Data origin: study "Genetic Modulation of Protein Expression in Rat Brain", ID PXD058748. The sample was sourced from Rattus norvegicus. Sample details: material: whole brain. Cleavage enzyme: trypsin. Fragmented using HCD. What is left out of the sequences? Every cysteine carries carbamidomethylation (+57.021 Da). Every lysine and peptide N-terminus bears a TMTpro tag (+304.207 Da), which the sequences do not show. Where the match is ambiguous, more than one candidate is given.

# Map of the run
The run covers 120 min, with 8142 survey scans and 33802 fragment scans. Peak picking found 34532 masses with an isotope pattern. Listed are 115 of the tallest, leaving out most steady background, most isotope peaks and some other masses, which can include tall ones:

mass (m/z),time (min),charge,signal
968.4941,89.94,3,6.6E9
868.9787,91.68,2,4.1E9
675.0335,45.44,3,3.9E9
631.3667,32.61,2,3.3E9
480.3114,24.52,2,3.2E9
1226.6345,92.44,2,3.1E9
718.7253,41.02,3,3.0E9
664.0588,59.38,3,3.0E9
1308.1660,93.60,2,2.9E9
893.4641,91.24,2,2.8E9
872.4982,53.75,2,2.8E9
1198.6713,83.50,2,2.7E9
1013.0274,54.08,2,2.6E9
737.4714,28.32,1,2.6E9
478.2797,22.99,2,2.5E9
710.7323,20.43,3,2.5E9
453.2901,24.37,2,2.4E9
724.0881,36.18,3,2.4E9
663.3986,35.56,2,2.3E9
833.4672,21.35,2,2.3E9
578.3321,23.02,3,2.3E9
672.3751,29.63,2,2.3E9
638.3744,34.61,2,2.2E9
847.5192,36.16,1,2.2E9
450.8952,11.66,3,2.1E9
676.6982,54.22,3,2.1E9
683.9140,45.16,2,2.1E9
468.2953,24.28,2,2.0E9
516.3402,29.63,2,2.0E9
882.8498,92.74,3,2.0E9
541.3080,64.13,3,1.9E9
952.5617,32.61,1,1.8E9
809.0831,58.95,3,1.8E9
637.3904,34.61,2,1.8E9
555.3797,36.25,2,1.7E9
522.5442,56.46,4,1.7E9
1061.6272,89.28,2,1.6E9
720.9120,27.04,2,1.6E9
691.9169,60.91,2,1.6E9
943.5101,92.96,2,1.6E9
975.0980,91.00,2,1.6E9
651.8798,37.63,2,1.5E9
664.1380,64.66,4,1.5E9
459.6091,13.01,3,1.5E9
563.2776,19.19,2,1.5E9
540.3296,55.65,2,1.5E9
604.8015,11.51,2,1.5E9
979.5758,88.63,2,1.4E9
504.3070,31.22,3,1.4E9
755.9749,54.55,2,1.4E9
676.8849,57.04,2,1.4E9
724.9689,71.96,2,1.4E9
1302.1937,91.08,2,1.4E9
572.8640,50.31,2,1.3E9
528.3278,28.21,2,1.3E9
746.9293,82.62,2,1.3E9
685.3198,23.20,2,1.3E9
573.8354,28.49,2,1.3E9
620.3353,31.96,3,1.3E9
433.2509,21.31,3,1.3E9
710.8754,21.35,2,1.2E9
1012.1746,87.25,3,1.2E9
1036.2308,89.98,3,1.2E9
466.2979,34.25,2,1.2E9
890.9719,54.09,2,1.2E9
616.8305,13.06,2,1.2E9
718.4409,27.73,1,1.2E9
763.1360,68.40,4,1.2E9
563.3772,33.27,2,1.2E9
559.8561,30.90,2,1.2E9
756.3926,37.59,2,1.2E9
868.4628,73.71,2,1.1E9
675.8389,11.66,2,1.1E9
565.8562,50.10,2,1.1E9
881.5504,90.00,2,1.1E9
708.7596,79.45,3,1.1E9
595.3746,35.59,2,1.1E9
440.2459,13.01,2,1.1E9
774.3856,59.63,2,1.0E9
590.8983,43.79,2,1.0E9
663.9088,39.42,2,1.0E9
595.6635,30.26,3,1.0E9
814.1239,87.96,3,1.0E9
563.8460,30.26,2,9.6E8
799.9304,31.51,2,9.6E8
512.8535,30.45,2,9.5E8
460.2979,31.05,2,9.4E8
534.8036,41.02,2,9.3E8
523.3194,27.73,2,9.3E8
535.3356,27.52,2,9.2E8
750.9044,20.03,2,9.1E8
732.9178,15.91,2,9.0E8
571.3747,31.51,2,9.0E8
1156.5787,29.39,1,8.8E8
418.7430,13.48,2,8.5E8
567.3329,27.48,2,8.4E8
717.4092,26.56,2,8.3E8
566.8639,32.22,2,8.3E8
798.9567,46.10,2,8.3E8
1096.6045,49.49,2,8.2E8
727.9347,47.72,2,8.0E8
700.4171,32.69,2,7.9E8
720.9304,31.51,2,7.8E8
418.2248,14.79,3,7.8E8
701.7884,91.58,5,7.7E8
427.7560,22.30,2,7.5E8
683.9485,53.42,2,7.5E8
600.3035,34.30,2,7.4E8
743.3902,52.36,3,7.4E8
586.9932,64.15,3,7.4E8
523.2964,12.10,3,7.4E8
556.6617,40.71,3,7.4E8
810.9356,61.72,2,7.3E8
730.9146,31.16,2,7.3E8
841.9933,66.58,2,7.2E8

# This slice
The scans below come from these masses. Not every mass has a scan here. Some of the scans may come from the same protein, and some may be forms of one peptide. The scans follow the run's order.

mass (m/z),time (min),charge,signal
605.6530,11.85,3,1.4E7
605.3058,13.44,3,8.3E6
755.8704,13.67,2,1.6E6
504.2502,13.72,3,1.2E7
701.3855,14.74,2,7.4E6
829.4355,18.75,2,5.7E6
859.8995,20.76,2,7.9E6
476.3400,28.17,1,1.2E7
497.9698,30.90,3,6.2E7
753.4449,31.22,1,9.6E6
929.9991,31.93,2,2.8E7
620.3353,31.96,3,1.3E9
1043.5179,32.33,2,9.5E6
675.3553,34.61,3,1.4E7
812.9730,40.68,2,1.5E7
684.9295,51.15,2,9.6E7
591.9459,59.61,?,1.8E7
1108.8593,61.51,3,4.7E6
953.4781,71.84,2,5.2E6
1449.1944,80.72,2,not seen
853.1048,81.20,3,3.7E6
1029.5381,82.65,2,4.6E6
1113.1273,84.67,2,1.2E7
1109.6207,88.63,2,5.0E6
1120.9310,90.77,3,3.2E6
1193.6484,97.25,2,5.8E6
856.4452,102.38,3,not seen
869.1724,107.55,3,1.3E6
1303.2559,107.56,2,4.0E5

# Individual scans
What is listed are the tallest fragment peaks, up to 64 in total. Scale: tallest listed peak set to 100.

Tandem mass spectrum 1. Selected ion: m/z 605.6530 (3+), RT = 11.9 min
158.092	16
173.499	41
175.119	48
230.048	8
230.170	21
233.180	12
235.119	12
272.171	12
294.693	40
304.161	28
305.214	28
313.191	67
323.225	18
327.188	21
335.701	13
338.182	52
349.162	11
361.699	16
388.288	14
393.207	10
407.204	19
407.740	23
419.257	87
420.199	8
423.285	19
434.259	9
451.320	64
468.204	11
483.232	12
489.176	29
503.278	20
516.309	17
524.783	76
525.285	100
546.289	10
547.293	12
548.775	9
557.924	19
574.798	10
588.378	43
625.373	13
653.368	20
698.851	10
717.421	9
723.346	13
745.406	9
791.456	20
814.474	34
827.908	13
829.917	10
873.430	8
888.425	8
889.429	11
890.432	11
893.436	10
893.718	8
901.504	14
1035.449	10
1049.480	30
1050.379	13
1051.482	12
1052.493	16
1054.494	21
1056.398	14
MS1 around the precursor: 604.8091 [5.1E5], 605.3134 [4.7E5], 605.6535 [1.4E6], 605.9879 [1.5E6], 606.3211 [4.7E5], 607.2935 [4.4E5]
First choice: NPHCTSPEHK
Posterior probability: 0.99
Other possibilities: -
Interpreted peaks: 451.320 is y1 | 588.378 is y2 | 294.693 is y2^2 | 717.421 is y3 | 814.474 is y4 | 407.740 is y4^2 | 901.504 is y5 | 698.851 is y9^2 | 419.257 is b1 | 516.309 is b2 | 653.368 is b3 | 327.188 is b3^2 | 407.204 is b4^2 | 625.373 is a3 | 305.214 is whole tag

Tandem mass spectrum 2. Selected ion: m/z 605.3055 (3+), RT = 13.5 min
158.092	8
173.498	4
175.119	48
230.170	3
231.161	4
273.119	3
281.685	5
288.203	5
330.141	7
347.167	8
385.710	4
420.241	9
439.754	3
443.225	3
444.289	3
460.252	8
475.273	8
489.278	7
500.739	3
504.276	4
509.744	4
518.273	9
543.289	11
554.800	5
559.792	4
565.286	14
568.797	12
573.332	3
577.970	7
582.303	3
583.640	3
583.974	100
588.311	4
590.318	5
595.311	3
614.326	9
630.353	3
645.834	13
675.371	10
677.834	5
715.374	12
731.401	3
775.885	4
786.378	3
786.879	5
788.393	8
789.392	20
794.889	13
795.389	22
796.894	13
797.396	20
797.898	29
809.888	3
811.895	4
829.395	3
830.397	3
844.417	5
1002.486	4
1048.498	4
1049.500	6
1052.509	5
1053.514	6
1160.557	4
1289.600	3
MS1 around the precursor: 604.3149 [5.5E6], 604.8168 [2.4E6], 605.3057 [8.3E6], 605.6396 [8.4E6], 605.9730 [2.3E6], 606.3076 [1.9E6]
First choice: REGTGTETAM[+15.9949]IGDR
Posterior probability: 0.90
Other possibilities: -
Interpreted peaks: 175.119 is y1 | 347.167 is y3 | 460.252 is y4 | 231.161 is b1^2 | 518.273 is b7^2 | 568.797 is b8^2 | 677.834 is b10^2 | 158.092 is y1-NH3 | 273.119 is y2-NH3 | 330.141 is y3-NH3 | 443.225 is y4-NH3 | 543.289 is y5-CH4SO | 614.326 is y6-CH4SO | 715.374 is y7-CH4SO | 844.417 is y8-CH4SO | 1002.486 is y10-CH4SO | 1160.557 is y12-CH4SO | 1289.600 is y13-CH4SO | 573.332 is b2-NH3 | 630.353 is b3-NH3 | 731.401 is b4-NH3 | 559.792 is b8-H2O^2 | 595.311 is b9-H2O^2 | 583.974 is prec-CH4SO^3

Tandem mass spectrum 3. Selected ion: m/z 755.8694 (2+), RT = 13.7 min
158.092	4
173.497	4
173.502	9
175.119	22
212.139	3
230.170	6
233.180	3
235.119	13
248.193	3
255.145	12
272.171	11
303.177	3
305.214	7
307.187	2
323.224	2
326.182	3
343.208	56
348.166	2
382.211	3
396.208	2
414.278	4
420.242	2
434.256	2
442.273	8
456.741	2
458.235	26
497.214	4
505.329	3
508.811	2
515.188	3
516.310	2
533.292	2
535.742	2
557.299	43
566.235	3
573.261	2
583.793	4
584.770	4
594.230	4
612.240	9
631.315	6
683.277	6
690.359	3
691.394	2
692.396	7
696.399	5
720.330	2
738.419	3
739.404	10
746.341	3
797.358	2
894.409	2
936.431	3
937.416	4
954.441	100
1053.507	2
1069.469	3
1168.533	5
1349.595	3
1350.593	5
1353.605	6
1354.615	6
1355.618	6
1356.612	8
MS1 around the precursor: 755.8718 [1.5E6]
First choice: HDPHFDDAPR
Posterior probability: 0.99
Other possibilities: -
Interpreted peaks: 175.119 is y1 | 272.171 is y2 | 343.208 is y3 | 458.235 is y4 | 573.261 is y5 | 720.330 is y6 | 954.441 is y8 | 1069.469 is y9 | 442.273 is b1 | 557.299 is b2 | 1053.507 is b6 | 1168.533 is b7 | 584.770 is b7^2 | 158.092 is y1-NH3 | 255.145 is y2-NH3 | 326.182 is y3-NH3 | 936.431 is y8-H2O | 937.416 is y8-NH3 | 414.278 is a1 | 235.119 is internal PH | 497.214 is internal DPHF | 515.188 is internal HFDD | 612.240 is internal PHFDD | 683.277 is internal PHFDDA | 305.214 is whole tag

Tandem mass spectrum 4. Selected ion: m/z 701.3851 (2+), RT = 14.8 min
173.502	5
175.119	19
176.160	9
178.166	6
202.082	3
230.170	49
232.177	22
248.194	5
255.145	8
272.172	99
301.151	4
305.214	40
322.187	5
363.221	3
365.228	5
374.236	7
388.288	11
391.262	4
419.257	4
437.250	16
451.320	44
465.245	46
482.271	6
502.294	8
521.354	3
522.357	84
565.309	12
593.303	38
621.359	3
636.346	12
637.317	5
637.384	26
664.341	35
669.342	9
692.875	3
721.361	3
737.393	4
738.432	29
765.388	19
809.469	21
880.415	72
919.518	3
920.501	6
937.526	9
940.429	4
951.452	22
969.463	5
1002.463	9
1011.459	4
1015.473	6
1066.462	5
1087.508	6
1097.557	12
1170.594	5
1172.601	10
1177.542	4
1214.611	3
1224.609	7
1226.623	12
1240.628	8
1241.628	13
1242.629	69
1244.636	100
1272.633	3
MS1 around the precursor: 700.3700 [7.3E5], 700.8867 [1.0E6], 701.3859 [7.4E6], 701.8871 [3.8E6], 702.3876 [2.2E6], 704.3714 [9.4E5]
First choice: CQATDAK
Posterior probability: 0.99
Other possibilities: -
Interpreted peaks: 451.320 is y1 | 522.357 is y2 | 637.384 is y3 | 738.432 is y4 | 809.469 is y5 | 937.526 is y6 | 465.245 is b1 | 593.303 is b2 | 664.341 is b3 | 765.388 is b4 | 880.415 is b5 | 951.452 is b6 | 919.518 is y6-H2O | 920.501 is y6-NH3 | 437.250 is a1 | 565.309 is a2 | 636.346 is a3 | 737.393 is a4 | 692.875 is prec-NH3^2 | 301.151 is internal QAT | 305.214 is whole tag

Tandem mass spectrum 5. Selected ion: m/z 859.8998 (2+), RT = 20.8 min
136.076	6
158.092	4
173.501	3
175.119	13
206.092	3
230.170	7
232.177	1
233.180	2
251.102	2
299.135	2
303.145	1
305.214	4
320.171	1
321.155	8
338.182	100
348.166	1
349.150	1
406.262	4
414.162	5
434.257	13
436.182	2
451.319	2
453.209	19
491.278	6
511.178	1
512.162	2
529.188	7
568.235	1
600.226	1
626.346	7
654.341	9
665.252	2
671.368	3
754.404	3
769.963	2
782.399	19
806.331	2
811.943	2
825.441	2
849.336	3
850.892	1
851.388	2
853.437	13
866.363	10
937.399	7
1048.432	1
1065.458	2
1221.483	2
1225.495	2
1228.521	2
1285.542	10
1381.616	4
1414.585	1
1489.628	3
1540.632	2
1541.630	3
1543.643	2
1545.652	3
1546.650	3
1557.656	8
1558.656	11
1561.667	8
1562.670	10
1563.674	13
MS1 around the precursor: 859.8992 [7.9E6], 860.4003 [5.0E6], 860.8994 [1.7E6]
First choice: EGYQAPSNDDYR
Posterior probability: 0.99
Other possibilities: -
Interpreted peaks: 175.119 is y1 | 338.182 is y2 | 453.209 is y3 | 568.235 is y4 | 866.363 is y7 | 937.399 is y8 | 1065.458 is y9 | 1228.521 is y10 | 1285.542 is y11 | 434.257 is b1 | 491.278 is b2 | 654.341 is b3 | 782.399 is b4 | 853.437 is b5 | 1381.616 is b10 | 158.092 is y1-NH3 | 320.171 is y2-H2O | 321.155 is y2-NH3 | 436.182 is y3-NH3 | 665.252 is y5-NH3 | 849.336 is y7-NH3 | 1048.432 is y9-NH3 | 406.262 is a1 | 626.346 is a3 | 754.404 is a4 | 825.441 is a5 | 850.892 is prec-H2O^2 | 851.388 is prec-NH3^2 | 299.135 is internal PSN | 349.150 is internal GYQ | 414.162 is internal PSND | 529.188 is internal PSNDD | 136.076 is Imm-Y | 305.214 is whole tag

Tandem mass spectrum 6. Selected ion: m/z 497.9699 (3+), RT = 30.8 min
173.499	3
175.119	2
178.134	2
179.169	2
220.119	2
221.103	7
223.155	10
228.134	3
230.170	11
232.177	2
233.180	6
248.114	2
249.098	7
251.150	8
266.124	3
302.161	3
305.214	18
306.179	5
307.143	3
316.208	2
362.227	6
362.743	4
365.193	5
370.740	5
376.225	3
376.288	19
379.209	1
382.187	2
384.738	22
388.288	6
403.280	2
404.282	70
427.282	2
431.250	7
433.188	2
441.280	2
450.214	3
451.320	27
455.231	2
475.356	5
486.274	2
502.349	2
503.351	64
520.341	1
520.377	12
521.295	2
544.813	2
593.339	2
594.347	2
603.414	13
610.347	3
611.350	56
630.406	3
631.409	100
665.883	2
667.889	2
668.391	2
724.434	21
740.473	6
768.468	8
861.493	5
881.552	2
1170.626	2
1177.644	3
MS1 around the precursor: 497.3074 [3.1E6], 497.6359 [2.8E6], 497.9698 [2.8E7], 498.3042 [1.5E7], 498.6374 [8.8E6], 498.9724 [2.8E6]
First choice: VVQHLCK
Posterior probability: 0.99
Other possibilities: -
Interpreted peaks: 451.320 is y1 | 611.350 is y2 | 306.179 is y2^2 | 724.434 is y3 | 861.493 is y4 | 431.250 is y4^2 | 544.813 is y6^2 | 404.282 is b1 | 503.351 is b2 | 631.409 is b3 | 768.468 is b4 | 384.738 is b4^2 | 881.552 is b5 | 441.280 is b5^2 | 521.295 is b6^2 | 593.339 is y2-H2O | 376.225 is b4-NH3^2 | 376.288 is a1 | 475.356 is a2 | 603.414 is a3 | 740.473 is a4 | 223.155 is internal HL-CO | 228.134 is internal VQ | 251.150 is internal HL | 266.124 is internal QH | 365.193 is internal VQH | 379.209 is internal QHL | 305.214 is whole tag

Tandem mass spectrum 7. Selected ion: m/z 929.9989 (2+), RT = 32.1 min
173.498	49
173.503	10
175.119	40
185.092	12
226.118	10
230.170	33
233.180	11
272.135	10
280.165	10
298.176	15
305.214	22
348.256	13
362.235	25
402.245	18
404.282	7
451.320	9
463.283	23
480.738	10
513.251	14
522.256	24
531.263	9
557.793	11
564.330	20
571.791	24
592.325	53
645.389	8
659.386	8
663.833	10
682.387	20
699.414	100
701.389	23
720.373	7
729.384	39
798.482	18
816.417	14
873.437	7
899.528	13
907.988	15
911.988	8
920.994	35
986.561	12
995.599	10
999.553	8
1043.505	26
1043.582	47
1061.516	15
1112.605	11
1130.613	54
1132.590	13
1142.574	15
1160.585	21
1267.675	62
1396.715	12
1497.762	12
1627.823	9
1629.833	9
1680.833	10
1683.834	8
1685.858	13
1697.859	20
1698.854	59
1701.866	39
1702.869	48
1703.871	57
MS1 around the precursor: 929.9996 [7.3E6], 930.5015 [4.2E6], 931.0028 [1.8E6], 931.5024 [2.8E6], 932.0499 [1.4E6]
First choice: GTEHSGSTVPSILNR
Posterior probability: 0.99
Other possibilities: -
Interpreted peaks: 175.119 is y1 | 402.245 is y3 | 699.414 is y6 | 798.482 is y7 | 899.528 is y8 | 986.561 is y9 | 1043.582 is y10 | 1130.613 is y11 | 1267.675 is y12 | 1396.715 is y13 | 1497.762 is y14 | 362.235 is b1 | 463.283 is b2 | 592.325 is b3 | 729.384 is b4 | 816.417 is b5 | 873.437 is b6 | 480.738 is b7^2 | 1061.516 is b8 | 531.263 is b8^2 | 1160.585 is b9 | 272.135 is y2-NH3 | 682.387 is y6-NH3 | 1112.605 is y11-H2O | 1043.505 is b8-H2O | 522.256 is b8-H2O^2 | 1142.574 is b9-H2O | 571.791 is b9-H2O^2 | 663.833 is b11-H2O^2 | 720.373 is b12-H2O^2 | 564.330 is a3 | 701.389 is a4 | 1132.590 is a9 | 920.994 is prec-H2O^2 | 185.092 is internal PS | 280.165 is internal TVP-H2O | 298.176 is internal TVP | 305.214 is whole tag

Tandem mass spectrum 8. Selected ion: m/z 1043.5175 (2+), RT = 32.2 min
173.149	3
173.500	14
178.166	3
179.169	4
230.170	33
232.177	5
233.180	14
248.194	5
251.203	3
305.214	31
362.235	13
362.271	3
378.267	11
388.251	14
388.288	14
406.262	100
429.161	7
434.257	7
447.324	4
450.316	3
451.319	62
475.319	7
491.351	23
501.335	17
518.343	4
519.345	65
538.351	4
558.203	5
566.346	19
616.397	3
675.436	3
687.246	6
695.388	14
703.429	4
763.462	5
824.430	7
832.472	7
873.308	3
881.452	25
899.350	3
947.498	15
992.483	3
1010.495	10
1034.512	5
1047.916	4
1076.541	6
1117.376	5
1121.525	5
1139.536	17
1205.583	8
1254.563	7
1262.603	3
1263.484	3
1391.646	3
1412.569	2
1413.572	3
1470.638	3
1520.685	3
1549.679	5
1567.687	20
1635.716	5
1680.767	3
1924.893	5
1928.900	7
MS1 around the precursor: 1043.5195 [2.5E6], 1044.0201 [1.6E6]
First choice: TLPSEDEEGEEDK
Posterior probability: 0.99
Other possibilities: -
Interpreted peaks: 451.319 is y1 | 566.346 is y2 | 695.388 is y3 | 824.430 is y4 | 881.452 is y5 | 1010.495 is y6 | 1139.536 is y7 | 1254.563 is y8 | 1470.638 is y10 | 1567.687 is y11 | 1680.767 is y12 | 406.262 is b1 | 519.345 is b2 | 616.397 is b3 | 703.429 is b4 | 832.472 is b5 | 947.498 is b6 | 1076.541 is b7 | 1205.583 is b8 | 1262.603 is b9 | 1391.646 is b10 | 1520.685 is b11 | 1635.716 is b12 | 992.483 is y6-H2O | 1121.525 is y7-H2O | 1549.679 is y11-H2O | 501.335 is b2-H2O | 378.267 is a1 | 491.351 is a2 | 675.436 is a4 | 1034.512 is prec-H2O^2 | 429.161 is internal PSED | 558.203 is internal PSEDE | 687.246 is internal PSEDEE | 305.214 is whole tag

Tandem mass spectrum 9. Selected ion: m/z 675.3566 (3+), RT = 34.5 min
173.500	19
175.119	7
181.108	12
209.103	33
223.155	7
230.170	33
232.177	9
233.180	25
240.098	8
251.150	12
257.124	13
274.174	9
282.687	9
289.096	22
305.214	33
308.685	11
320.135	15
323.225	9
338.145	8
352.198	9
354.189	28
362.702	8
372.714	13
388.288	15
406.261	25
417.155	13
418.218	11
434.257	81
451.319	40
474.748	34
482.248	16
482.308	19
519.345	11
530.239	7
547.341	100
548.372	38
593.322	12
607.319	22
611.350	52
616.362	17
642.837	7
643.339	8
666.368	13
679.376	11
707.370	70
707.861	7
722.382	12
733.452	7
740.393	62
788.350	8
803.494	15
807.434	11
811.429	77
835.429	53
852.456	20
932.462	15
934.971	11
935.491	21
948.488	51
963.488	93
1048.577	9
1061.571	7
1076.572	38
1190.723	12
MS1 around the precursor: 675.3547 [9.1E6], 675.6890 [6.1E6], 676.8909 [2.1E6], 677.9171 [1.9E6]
First choice: ELCQQIHAECK
Posterior probability: 0.99
Other possibilities: -
Interpreted peaks: 451.319 is y1 | 611.350 is y2 | 740.393 is y3 | 811.429 is y4 | 948.488 is y5 | 474.748 is y5^2 | 1061.571 is y6 | 434.257 is b1 | 547.341 is b2 | 707.370 is b3 | 835.429 is b4 | 963.488 is b5 | 1076.572 is b6 | 607.319 is b7^2 | 642.837 is b8^2 | 722.382 is y3-H2O | 406.261 is a1 | 519.345 is a2 | 679.376 is a3 | 807.434 is a4 | 935.491 is a5 | 1048.577 is a6 | 181.108 is internal HA-CO | 209.103 is internal HA | 223.155 is internal IH-CO | 251.150 is internal IH | 257.124 is internal QQ | 289.096 is internal CQ | 320.135 is internal HAE-H2O | 338.145 is internal HAE | 417.155 is internal CQQ | 530.239 is internal LCQQ | 305.214 is whole tag | 643.339 is b8^2 M+1

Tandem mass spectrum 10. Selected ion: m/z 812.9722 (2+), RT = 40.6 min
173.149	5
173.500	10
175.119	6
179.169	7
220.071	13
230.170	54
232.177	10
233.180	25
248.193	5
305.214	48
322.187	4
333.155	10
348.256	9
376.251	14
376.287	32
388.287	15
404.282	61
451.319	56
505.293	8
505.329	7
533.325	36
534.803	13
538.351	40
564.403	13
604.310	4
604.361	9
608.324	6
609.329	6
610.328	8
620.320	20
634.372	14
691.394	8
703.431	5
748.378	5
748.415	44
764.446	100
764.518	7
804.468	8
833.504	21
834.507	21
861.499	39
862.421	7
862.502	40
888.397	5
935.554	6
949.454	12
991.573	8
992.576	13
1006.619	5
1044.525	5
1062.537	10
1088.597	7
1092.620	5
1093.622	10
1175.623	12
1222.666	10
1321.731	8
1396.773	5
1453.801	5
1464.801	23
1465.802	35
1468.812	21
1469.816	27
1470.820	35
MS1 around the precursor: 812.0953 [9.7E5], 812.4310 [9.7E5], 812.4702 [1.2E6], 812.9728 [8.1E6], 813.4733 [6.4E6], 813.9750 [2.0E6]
First choice: VETGGLPESK
Posterior probability: 0.99
Other possibilities: -
Interpreted peaks: 451.319 is y1 | 538.351 is y2 | 764.446 is y4 | 991.573 is y7 | 1092.620 is y8 | 404.282 is b1 | 533.325 is b2 | 634.372 is b3 | 691.394 is b4 | 748.415 is b5 | 861.499 is b6 | 376.287 is a1 | 505.329 is a2 | 833.504 is a6 | 305.214 is whole tag | 834.507 is a6 M+1 | 862.502 is b6 M+1

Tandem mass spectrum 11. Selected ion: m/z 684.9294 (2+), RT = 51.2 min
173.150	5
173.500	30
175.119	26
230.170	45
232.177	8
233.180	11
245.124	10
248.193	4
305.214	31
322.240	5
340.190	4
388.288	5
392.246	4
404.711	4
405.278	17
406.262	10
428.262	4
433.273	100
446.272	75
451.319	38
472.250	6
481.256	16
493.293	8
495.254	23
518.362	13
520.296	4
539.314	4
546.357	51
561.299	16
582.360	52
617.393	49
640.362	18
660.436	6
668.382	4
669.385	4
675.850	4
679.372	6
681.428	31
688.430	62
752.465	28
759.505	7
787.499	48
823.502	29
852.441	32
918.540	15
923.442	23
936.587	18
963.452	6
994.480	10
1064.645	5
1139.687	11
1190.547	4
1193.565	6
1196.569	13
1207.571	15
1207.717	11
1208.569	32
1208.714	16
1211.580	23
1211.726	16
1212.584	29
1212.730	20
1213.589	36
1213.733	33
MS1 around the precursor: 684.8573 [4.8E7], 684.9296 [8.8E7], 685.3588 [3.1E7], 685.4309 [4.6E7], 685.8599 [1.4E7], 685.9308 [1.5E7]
First choice: QIAAVMK
Posterior probability: 0.99
Other possibilities: -
Interpreted peaks: 451.319 is y1 | 582.360 is y2 | 681.428 is y3 | 752.465 is y4 | 823.502 is y5 | 936.587 is y6 | 433.273 is b1 | 546.357 is b2 | 617.393 is b3 | 688.430 is b4 | 787.499 is b5 | 918.540 is b6 | 405.278 is a1 | 518.362 is a2 | 660.436 is a4 | 759.505 is a5 | 305.214 is whole tag

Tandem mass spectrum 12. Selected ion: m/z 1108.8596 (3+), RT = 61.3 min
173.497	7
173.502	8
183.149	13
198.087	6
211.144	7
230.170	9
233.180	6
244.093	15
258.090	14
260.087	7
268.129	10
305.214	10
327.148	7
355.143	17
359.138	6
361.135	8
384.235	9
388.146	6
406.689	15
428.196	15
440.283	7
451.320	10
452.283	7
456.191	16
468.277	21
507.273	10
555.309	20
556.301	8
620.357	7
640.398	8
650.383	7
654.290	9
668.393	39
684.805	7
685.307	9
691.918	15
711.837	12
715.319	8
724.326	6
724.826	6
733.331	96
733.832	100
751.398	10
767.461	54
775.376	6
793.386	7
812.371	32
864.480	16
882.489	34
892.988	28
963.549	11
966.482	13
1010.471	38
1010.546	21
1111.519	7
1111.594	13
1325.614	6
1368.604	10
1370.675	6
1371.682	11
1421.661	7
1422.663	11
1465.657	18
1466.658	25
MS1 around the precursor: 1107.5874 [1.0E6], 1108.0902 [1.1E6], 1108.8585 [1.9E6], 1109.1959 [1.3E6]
First choice: YSLVDQTSGDQSPLPPCTPTPPCAEM[+15.9949]R
Posterior probability: 0.85
Other possibilities: -
Interpreted peaks: 468.277 is b1 | 555.309 is b2 | 668.393 is b3 | 767.461 is b4 | 882.489 is b5 | 1010.546 is b6 | 1111.594 is b7 | 1370.675 is b10 | 715.319 is y6-CH4SO | 812.371 is y7-CH4SO | 1010.471 is y9-CH4SO | 1111.519 is y10-CH4SO | 1368.604 is y12-CH4SO | 1465.657 is y13-CH4SO | 650.383 is b3-H2O | 864.480 is b5-H2O | 440.283 is a1 | 640.398 is a3 | 260.087 is internal SGD | 355.143 is internal PPC | 359.138 is internal PCT | 361.135 is internal TSGD | 388.146 is internal SGDQ | 456.191 is internal PPCT | 654.290 is internal PPCTPT | 305.214 is whole tag | 1466.658 is y13-CH4SO M+1

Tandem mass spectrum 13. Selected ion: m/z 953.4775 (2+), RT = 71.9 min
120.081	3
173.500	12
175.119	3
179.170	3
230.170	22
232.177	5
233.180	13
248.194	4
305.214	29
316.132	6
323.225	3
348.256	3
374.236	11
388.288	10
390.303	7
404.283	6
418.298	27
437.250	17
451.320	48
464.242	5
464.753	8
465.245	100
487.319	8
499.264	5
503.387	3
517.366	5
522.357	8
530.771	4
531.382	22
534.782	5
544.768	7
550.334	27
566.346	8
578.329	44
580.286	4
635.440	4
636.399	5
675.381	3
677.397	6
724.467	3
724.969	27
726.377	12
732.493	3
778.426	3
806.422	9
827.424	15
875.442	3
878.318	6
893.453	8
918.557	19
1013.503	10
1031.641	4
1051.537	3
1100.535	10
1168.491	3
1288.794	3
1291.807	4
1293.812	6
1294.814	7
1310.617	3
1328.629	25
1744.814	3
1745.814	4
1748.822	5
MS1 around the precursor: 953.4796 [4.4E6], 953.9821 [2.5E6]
First choice: CIPMSWTCDK
Posterior probability: 0.99
Other possibilities: -
Interpreted peaks: 451.320 is y1 | 566.346 is y2 | 726.377 is y3 | 827.424 is y4 | 1013.503 is y5 | 1100.535 is y6 | 1328.629 is y8 | 465.245 is b1 | 578.329 is b2 | 675.381 is b3 | 806.422 is b4 | 893.453 is b5 | 1310.617 is y8-H2O | 875.442 is b5-H2O | 437.250 is a1 | 550.334 is a2 | 778.426 is a4 | 316.132 is internal PMS | 305.214 is whole tag

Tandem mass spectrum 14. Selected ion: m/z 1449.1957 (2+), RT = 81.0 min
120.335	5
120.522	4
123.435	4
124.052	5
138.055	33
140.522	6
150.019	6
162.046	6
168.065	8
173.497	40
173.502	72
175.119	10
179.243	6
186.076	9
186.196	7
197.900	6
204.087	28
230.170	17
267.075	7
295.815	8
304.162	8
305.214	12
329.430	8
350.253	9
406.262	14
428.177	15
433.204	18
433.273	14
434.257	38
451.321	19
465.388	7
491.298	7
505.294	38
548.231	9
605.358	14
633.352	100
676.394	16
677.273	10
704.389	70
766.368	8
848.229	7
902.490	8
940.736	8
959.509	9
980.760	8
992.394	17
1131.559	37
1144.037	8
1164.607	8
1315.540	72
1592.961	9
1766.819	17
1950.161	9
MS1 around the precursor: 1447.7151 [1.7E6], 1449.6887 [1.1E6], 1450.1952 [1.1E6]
First choice: EAQAPTGGDPAGLLPPEWEEDEER
Posterior probability: 0.99
Other possibilities: -
Interpreted peaks: 175.119 is y1 | 304.162 is y2 | 433.204 is y3 | 548.231 is y4 | 677.273 is y5 | 992.394 is y7 | 1315.540 is y10 | 1766.819 is y15 | 434.257 is b1 | 505.294 is b2 | 633.352 is b3 | 704.389 is b4 | 902.490 is b6 | 959.509 is b7 | 1131.559 is b9 | 406.262 is a1 | 605.358 is a3 | 676.394 is a4 | 428.177 is internal PTGGD | 305.214 is whole tag

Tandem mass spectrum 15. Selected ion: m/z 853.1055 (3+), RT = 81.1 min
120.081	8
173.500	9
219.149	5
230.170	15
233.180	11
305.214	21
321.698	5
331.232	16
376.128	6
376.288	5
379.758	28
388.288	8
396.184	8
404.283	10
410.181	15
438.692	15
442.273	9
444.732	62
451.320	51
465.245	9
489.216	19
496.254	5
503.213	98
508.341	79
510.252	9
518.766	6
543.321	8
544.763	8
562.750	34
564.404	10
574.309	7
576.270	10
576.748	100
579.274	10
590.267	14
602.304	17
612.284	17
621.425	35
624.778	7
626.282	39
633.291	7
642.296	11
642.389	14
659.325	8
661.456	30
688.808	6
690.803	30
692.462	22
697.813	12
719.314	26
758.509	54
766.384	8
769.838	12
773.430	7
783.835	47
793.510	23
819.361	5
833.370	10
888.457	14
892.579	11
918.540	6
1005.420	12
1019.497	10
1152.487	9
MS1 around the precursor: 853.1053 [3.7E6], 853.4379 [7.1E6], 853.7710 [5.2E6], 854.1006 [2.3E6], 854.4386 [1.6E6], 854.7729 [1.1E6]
First choice: CHGCGEFVEGEVVTALGK
Posterior probability: 0.99
Other possibilities: -
Interpreted peaks: 451.320 is y1 | 508.341 is y2 | 621.425 is y3 | 692.462 is y4 | 793.510 is y5 | 892.579 is y6 | 465.245 is b1 | 602.304 is b2 | 659.325 is b3 | 819.361 is b4 | 410.181 is b4^2 | 438.692 is b5^2 | 1005.420 is b6 | 503.213 is b6^2 | 1152.487 is b7 | 576.748 is b7^2 | 626.282 is b8^2 | 690.803 is b9^2 | 719.314 is b10^2 | 783.835 is b11^2 | 833.370 is b12^2 | 574.309 is a2 | 120.081 is Imm-F | 305.214 is whole tag
Probably mixed in: HTVMDMCSQVFCPPLK (3+), giving 543.321 is b2 | 564.404 is y2 | 642.389 is b3 | 661.456 is y3 | 758.509 is y4 | 773.430 is b4 | 888.457 is b5 | 918.540 is y5 | 1019.497 is b6

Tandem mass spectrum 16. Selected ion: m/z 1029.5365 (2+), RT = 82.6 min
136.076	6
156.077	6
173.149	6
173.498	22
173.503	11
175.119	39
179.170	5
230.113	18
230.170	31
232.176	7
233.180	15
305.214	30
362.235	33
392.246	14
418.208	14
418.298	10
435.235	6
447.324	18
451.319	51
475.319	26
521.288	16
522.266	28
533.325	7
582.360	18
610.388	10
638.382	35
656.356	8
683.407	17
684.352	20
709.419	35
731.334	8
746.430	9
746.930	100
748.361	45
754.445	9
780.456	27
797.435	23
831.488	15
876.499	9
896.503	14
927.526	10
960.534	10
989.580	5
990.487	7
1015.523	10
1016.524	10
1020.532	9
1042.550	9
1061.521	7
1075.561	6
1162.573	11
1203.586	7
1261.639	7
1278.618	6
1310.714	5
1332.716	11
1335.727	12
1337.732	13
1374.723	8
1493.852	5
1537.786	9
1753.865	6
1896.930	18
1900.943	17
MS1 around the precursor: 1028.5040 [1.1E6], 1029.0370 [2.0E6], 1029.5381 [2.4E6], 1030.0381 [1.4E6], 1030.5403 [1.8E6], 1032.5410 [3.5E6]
First choice: SEYLVTALEPESPYR
Posterior probability: 0.99
Other possibilities: -
Interpreted peaks: 175.119 is y1 | 435.235 is y3 | 522.266 is y4 | 748.361 is y6 | 990.487 is y8 | 1061.521 is y9 | 1162.573 is y10 | 1261.639 is y11 | 1374.723 is y12 | 1537.786 is y13 | 392.246 is b1 | 521.288 is b2 | 684.352 is b3 | 797.435 is b4 | 896.503 is b5 | 1310.714 is b9 | 418.208 is y3-NH3 | 731.334 is y6-NH3 | 656.356 is a3 | 1020.532 is prec-H2O^2 | 136.076 is Imm-Y | 305.214 is whole tag

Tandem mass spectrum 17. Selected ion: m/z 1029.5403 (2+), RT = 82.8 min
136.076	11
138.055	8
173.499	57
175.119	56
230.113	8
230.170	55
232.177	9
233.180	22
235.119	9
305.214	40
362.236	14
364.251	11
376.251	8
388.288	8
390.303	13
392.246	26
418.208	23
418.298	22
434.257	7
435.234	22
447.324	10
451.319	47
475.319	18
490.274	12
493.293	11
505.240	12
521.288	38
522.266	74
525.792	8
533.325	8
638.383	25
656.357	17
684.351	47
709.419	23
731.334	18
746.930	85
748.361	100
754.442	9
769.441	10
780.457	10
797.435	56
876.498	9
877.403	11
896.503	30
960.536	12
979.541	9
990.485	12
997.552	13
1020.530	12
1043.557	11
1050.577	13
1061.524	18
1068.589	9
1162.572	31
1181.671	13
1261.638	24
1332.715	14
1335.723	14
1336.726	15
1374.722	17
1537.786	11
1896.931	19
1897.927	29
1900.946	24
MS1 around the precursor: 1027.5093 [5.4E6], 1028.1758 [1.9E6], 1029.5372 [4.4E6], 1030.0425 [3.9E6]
Same precursor as scan 16 and at about the same time. Recurring here: scan 16's y4, y6, y8, y9, y10, y11, y12 and y13.
First choice: SEYLVTALEPESPYR
Posterior probability: 0.99
Other possibilities: -
Interpreted peaks: 175.119 is y1 | 435.234 is y3 | 522.266 is y4 | 748.361 is y6 | 877.403 is y7 | 990.485 is y8 | 1061.524 is y9 | 1162.572 is y10 | 1261.638 is y11 | 1374.722 is y12 | 1537.786 is y13 | 392.246 is b1 | 521.288 is b2 | 684.351 is b3 | 797.435 is b4 | 896.503 is b5 | 997.552 is b6 | 1068.589 is b7 | 1181.671 is b8 | 418.208 is y3-NH3 | 505.240 is y4-NH3 | 731.334 is y6-NH3 | 979.541 is b6-H2O | 1050.577 is b7-H2O | 364.251 is a1 | 493.293 is a2 | 656.357 is a3 | 769.441 is a4 | 1020.530 is prec-H2O^2 | 136.076 is Imm-Y | 305.214 is whole tag

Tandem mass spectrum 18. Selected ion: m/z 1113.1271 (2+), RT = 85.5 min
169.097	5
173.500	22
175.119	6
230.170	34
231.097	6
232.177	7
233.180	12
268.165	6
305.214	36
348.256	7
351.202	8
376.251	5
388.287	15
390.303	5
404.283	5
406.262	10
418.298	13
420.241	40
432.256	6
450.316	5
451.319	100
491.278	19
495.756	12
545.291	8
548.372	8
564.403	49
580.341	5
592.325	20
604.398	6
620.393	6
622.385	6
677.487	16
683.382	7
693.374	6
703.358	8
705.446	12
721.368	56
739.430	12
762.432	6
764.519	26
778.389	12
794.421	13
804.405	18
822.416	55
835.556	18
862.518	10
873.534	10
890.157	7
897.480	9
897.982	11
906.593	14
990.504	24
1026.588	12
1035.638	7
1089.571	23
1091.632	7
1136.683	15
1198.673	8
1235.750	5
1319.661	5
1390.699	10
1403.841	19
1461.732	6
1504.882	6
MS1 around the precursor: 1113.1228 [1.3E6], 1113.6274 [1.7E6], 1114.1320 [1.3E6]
First choice: DATETPAVTEAASILK
Posterior probability: 0.99
Other possibilities: -
Interpreted peaks: 451.319 is y1 | 564.403 is y2 | 677.487 is y3 | 764.519 is y4 | 835.556 is y5 | 906.593 is y6 | 1035.638 is y7 | 1136.683 is y8 | 1235.750 is y9 | 1403.841 is y11 | 1504.882 is y12 | 420.241 is b1 | 491.278 is b2 | 592.325 is b3 | 721.368 is b4 | 822.416 is b5 | 990.504 is b7 | 1089.571 is b8 | 1319.661 is b10 | 1390.699 is b11 | 1461.732 is b12 | 703.358 is b4-H2O | 804.405 is b5-H2O | 693.374 is a4 | 794.421 is a5 | 169.097 is internal PA | 231.097 is internal TE | 268.165 is internal PAV | 305.214 is whole tag

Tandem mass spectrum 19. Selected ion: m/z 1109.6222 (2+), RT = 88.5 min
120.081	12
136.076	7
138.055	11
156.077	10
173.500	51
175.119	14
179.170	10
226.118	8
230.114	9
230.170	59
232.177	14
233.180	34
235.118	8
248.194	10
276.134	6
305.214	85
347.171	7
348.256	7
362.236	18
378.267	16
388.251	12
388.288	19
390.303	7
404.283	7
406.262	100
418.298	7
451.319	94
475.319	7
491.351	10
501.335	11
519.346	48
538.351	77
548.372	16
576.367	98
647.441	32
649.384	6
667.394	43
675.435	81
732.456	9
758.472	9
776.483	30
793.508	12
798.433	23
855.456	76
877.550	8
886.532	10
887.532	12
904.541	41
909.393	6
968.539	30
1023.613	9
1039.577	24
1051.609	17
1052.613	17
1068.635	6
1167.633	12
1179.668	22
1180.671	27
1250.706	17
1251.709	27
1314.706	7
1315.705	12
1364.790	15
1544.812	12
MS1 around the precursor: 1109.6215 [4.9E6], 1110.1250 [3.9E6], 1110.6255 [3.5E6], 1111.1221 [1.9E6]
First choice: TLGVTQFQALGMESK
Posterior probability: 0.99
Other possibilities: -
Interpreted peaks: 451.319 is y1 | 538.351 is y2 | 667.394 is y3 | 798.433 is y4 | 855.456 is y5 | 968.539 is y6 | 1039.577 is y7 | 1167.633 is y8 | 1314.706 is y9 | 406.262 is b1 | 519.346 is b2 | 576.367 is b3 | 675.435 is b4 | 776.483 is b5 | 904.541 is b6 | 1051.609 is b7 | 1179.668 is b8 | 1250.706 is b9 | 649.384 is y3-H2O | 501.335 is b2-H2O | 758.472 is b5-H2O | 886.532 is b6-H2O | 378.267 is a1 | 491.351 is a2 | 548.372 is a3 | 647.441 is a4 | 1023.613 is a7 | 230.114 is internal TQ | 276.134 is internal QF | 347.171 is internal FQA | 120.081 is Imm-F | 305.214 is whole tag | 1052.613 is b7 M+1 | 1180.671 is b8 M+1

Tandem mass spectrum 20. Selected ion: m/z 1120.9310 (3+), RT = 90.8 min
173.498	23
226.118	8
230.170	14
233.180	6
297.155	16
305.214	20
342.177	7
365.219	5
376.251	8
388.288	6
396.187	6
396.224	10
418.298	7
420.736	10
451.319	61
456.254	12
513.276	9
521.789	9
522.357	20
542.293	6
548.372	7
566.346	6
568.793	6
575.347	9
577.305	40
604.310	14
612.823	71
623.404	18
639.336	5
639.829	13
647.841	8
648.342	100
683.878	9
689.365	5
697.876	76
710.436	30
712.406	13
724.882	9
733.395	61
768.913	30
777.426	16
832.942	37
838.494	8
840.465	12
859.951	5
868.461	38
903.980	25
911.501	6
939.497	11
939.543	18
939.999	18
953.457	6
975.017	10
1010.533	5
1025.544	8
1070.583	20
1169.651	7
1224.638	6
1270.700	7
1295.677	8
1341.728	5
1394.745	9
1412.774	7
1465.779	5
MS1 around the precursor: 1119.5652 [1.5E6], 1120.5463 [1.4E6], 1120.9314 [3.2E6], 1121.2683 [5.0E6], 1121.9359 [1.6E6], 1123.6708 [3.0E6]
First choice: AAQHQANQAAVAAQAAAAAATVMTQSTAK
Posterior probability: 0.99
Other possibilities: -
Interpreted peaks: 451.319 is y1 | 522.357 is y2 | 623.404 is y3 | 710.436 is y4 | 838.494 is y5 | 939.543 is y6 | 1070.583 is y7 | 1169.651 is y8 | 1270.700 is y9 | 1341.728 is y10 | 1412.774 is y11 | 376.251 is b1 | 575.347 is b3 | 712.406 is b4 | 840.465 is b5 | 420.736 is b5^2 | 911.501 is b6 | 456.254 is b6^2 | 1025.544 is b7 | 513.276 is b7^2 | 577.305 is b8^2 | 1224.638 is b9 | 612.823 is b9^2 | 1295.677 is b10 | 648.342 is b10^2 | 1394.745 is b11 | 697.876 is b11^2 | 1465.779 is b12 | 733.395 is b12^2 | 768.913 is b13^2 | 832.942 is b14^2 | 868.461 is b15^2 | 903.980 is b16^2 | 939.497 is b17^2 | 975.017 is b18^2 | 1010.533 is b19^2 | 939.999 is y17-NH3^2 | 568.793 is b8-NH3^2 | 604.310 is b9-NH3^2 | 639.336 is b10-H2O^2 | 639.829 is b10-NH3^2 | 689.365 is b11-NH3^2 | 724.882 is b12-NH3^2 | 859.951 is b15-NH3^2 | 342.177 is internal AAQA | 305.214 is whole tag

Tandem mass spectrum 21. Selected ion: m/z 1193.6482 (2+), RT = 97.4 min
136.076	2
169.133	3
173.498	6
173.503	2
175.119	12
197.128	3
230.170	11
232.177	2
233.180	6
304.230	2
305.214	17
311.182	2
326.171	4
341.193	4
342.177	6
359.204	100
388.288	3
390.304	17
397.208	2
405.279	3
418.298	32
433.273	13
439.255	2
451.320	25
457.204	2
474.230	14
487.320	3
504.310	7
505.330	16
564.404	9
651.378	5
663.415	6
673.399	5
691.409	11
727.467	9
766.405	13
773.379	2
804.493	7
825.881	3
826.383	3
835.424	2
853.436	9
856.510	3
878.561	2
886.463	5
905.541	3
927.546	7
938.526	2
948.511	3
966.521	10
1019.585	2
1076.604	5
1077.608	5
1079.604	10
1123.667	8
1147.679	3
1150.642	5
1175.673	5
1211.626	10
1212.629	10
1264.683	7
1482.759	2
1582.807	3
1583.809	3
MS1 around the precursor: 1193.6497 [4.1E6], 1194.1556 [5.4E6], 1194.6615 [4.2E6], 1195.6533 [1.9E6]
First choice: ISWLTNGVPVEIALDDPSR
Posterior probability: 0.99
Other possibilities: -
Interpreted peaks: 175.119 is y1 | 359.204 is y3 | 474.230 is y4 | 773.379 is y7 | 886.463 is y8 | 1211.626 is y11 | 1582.807 is y15 | 418.298 is b1 | 505.330 is b2 | 691.409 is b3 | 804.493 is b4 | 905.541 is b5 | 1019.585 is b6 | 1076.604 is b7 | 1175.673 is b8 | 341.193 is y3-H2O | 342.177 is y3-NH3 | 457.204 is y4-NH3 | 487.320 is b2-H2O | 673.399 is b3-H2O | 390.304 is a1 | 663.415 is a3 | 1147.679 is a8 | 169.133 is internal VP-CO | 197.128 is internal VP | 326.171 is internal PVE | 439.255 is internal PVEI | 305.214 is whole tag | 1077.608 is b7 M+1 | 1212.629 is y11 M+1 | 1583.809 is y15 M+1

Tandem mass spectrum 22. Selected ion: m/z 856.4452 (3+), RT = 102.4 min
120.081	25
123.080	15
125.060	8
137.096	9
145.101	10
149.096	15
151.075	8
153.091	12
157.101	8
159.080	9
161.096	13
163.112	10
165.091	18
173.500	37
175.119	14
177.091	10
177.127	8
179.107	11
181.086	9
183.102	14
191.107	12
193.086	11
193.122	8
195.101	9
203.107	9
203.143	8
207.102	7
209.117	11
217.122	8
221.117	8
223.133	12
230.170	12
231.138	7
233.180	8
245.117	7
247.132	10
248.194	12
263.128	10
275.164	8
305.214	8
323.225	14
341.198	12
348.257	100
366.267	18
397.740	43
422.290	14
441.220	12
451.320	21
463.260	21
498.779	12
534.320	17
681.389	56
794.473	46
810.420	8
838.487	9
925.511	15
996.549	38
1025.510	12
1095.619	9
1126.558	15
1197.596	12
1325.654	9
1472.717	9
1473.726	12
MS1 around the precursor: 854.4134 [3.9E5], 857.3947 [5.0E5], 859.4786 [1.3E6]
First choice: TQFLMAVFQATSQIQQHER
Posterior probability: 0.99
Other possibilities: -
Interpreted peaks: 175.119 is y1 | 441.220 is y3 | 810.420 is y6 | 1025.510 is y8 | 1126.558 is y9 | 1197.596 is y10 | 1325.654 is y11 | 1472.717 is y12 | 534.320 is b2 | 681.389 is b3 | 794.473 is b4 | 925.511 is b5 | 996.549 is b6 | 1095.619 is b7 | 120.081 is Imm-F | 305.214 is whole tag | 1473.726 is y12 M+1

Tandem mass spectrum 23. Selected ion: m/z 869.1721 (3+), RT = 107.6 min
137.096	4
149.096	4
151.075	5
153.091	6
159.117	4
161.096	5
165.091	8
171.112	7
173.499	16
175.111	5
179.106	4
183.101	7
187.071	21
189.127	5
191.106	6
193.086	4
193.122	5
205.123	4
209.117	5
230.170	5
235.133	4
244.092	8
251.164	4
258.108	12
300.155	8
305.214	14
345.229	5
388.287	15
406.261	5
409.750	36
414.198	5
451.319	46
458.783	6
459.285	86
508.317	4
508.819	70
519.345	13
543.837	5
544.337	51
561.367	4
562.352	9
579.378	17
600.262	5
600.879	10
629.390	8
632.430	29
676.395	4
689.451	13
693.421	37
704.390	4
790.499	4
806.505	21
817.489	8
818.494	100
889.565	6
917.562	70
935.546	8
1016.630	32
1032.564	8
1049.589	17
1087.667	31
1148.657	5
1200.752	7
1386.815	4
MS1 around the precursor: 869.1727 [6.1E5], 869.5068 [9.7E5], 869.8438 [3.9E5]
First choice: TLLGEVVALGEAVNELNQK
Posterior probability: 0.99
Other possibilities: -
Interpreted peaks: 451.319 is y1 | 579.378 is y2 | 693.421 is y3 | 806.505 is y4 | 935.546 is y5 | 1049.589 is y6 | 1148.657 is y7 | 406.261 is b1 | 519.345 is b2 | 632.430 is b3 | 689.451 is b4 | 818.494 is b5 | 917.562 is b6 | 1016.630 is b7 | 1087.667 is b8 | 1200.752 is b9 | 1386.815 is b11 | 561.367 is y2-H2O | 562.352 is y2-NH3 | 676.395 is y3-NH3 | 1032.564 is y6-NH3 | 790.499 is a5 | 889.565 is a6 | 171.112 is internal LG | 187.071 is internal GE | 244.092 is internal NE | 258.108 is internal GEA | 300.155 is internal LGE | 414.198 is internal EAVN | 305.214 is whole tag

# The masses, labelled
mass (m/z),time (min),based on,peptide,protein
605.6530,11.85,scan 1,NPHCTSPEHK,Lrp1
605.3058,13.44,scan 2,REGTGTETAM[+15.9949]IGDR,Fkbp4
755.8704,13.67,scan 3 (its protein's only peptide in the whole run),HDPHFDDAPR,Cbarp (rests on one peptide)
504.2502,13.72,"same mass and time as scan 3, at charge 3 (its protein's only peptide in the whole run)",HDPHFDDAPR,Cbarp (rests on one peptide)
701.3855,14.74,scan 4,CQATDAK,Ncam2
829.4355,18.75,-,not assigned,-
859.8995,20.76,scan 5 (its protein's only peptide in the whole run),EGYQAPSNDDYR,Fam171a1 (rests on one peptide)
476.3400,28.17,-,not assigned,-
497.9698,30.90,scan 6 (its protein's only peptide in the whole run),VVQHLCK,Them6 (rests on one peptide)
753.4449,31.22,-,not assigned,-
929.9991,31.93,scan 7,GTEHSGSTVPSILNR,Atp6v0a1
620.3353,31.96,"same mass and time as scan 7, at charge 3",GTEHSGSTVPSILNR,Atp6v0a1
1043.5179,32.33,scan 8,TLPSEDEEGEEDK,Syne1
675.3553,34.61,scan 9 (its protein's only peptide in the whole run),ELCQQIHAECK,Ddx42 (rests on one peptide)
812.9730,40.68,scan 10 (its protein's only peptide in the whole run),VETGGLPESK,Larp7 (rests on one peptide)
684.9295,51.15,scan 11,QIAAVMK,Got1
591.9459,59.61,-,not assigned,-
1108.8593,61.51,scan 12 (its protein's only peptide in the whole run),YSLVDQTSGDQSPLPPCTPTPPCAEM[+15.9949]R,Ptpn11 (rests on one peptide)
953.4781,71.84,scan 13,CIPMSWTCDK,Lrp1
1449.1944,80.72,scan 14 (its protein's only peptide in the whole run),EAQAPTGGDPAGLLPPEWEEDEER,Chmp7 (rests on one peptide)
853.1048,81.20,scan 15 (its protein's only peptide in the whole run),CHGCGEFVEGEVVTALGK,Ablim1 (rests on one peptide)
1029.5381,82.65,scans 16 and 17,SEYLVTALEPESPYR,Flrt3
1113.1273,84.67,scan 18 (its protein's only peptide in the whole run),DATETPAVTEAASILK,Fam114a2 (rests on one peptide)
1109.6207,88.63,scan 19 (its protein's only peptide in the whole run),TLGVTQFQALGMESK,Srd5a3 (rests on one peptide)
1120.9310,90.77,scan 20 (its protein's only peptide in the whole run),AAQHQANQAAVAAQAAAAAATVMTQSTAK,Mbnl2 (rests on one peptide)
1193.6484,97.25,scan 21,ISWLTNGVPVEIALDDPSR,Nrcam
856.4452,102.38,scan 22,TQFLMAVFQATSQIQQHER,Syne1
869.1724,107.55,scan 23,TLLGEVVALGEAVNELNQK,Syne1
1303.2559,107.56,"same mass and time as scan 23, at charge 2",TLLGEVVALGEAVNELNQK,Syne1

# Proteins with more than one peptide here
- Scans 1 and 13: 2 peptides of Prolow-density lipoprotein receptor-related protein 1 (Lrp1, G3V928). These scans cover residues 2709-2718 and 2895-2904 of its 4545 residues.
- Scans 8, 22 and 23: 3 peptides of Spectrin repeat containing nuclear envelope protein 1 (Syne1, A0ABK0LEP2). These scans cover residues 4444-4462, 4706-4724 and 8303-8315 of its 8820 residues.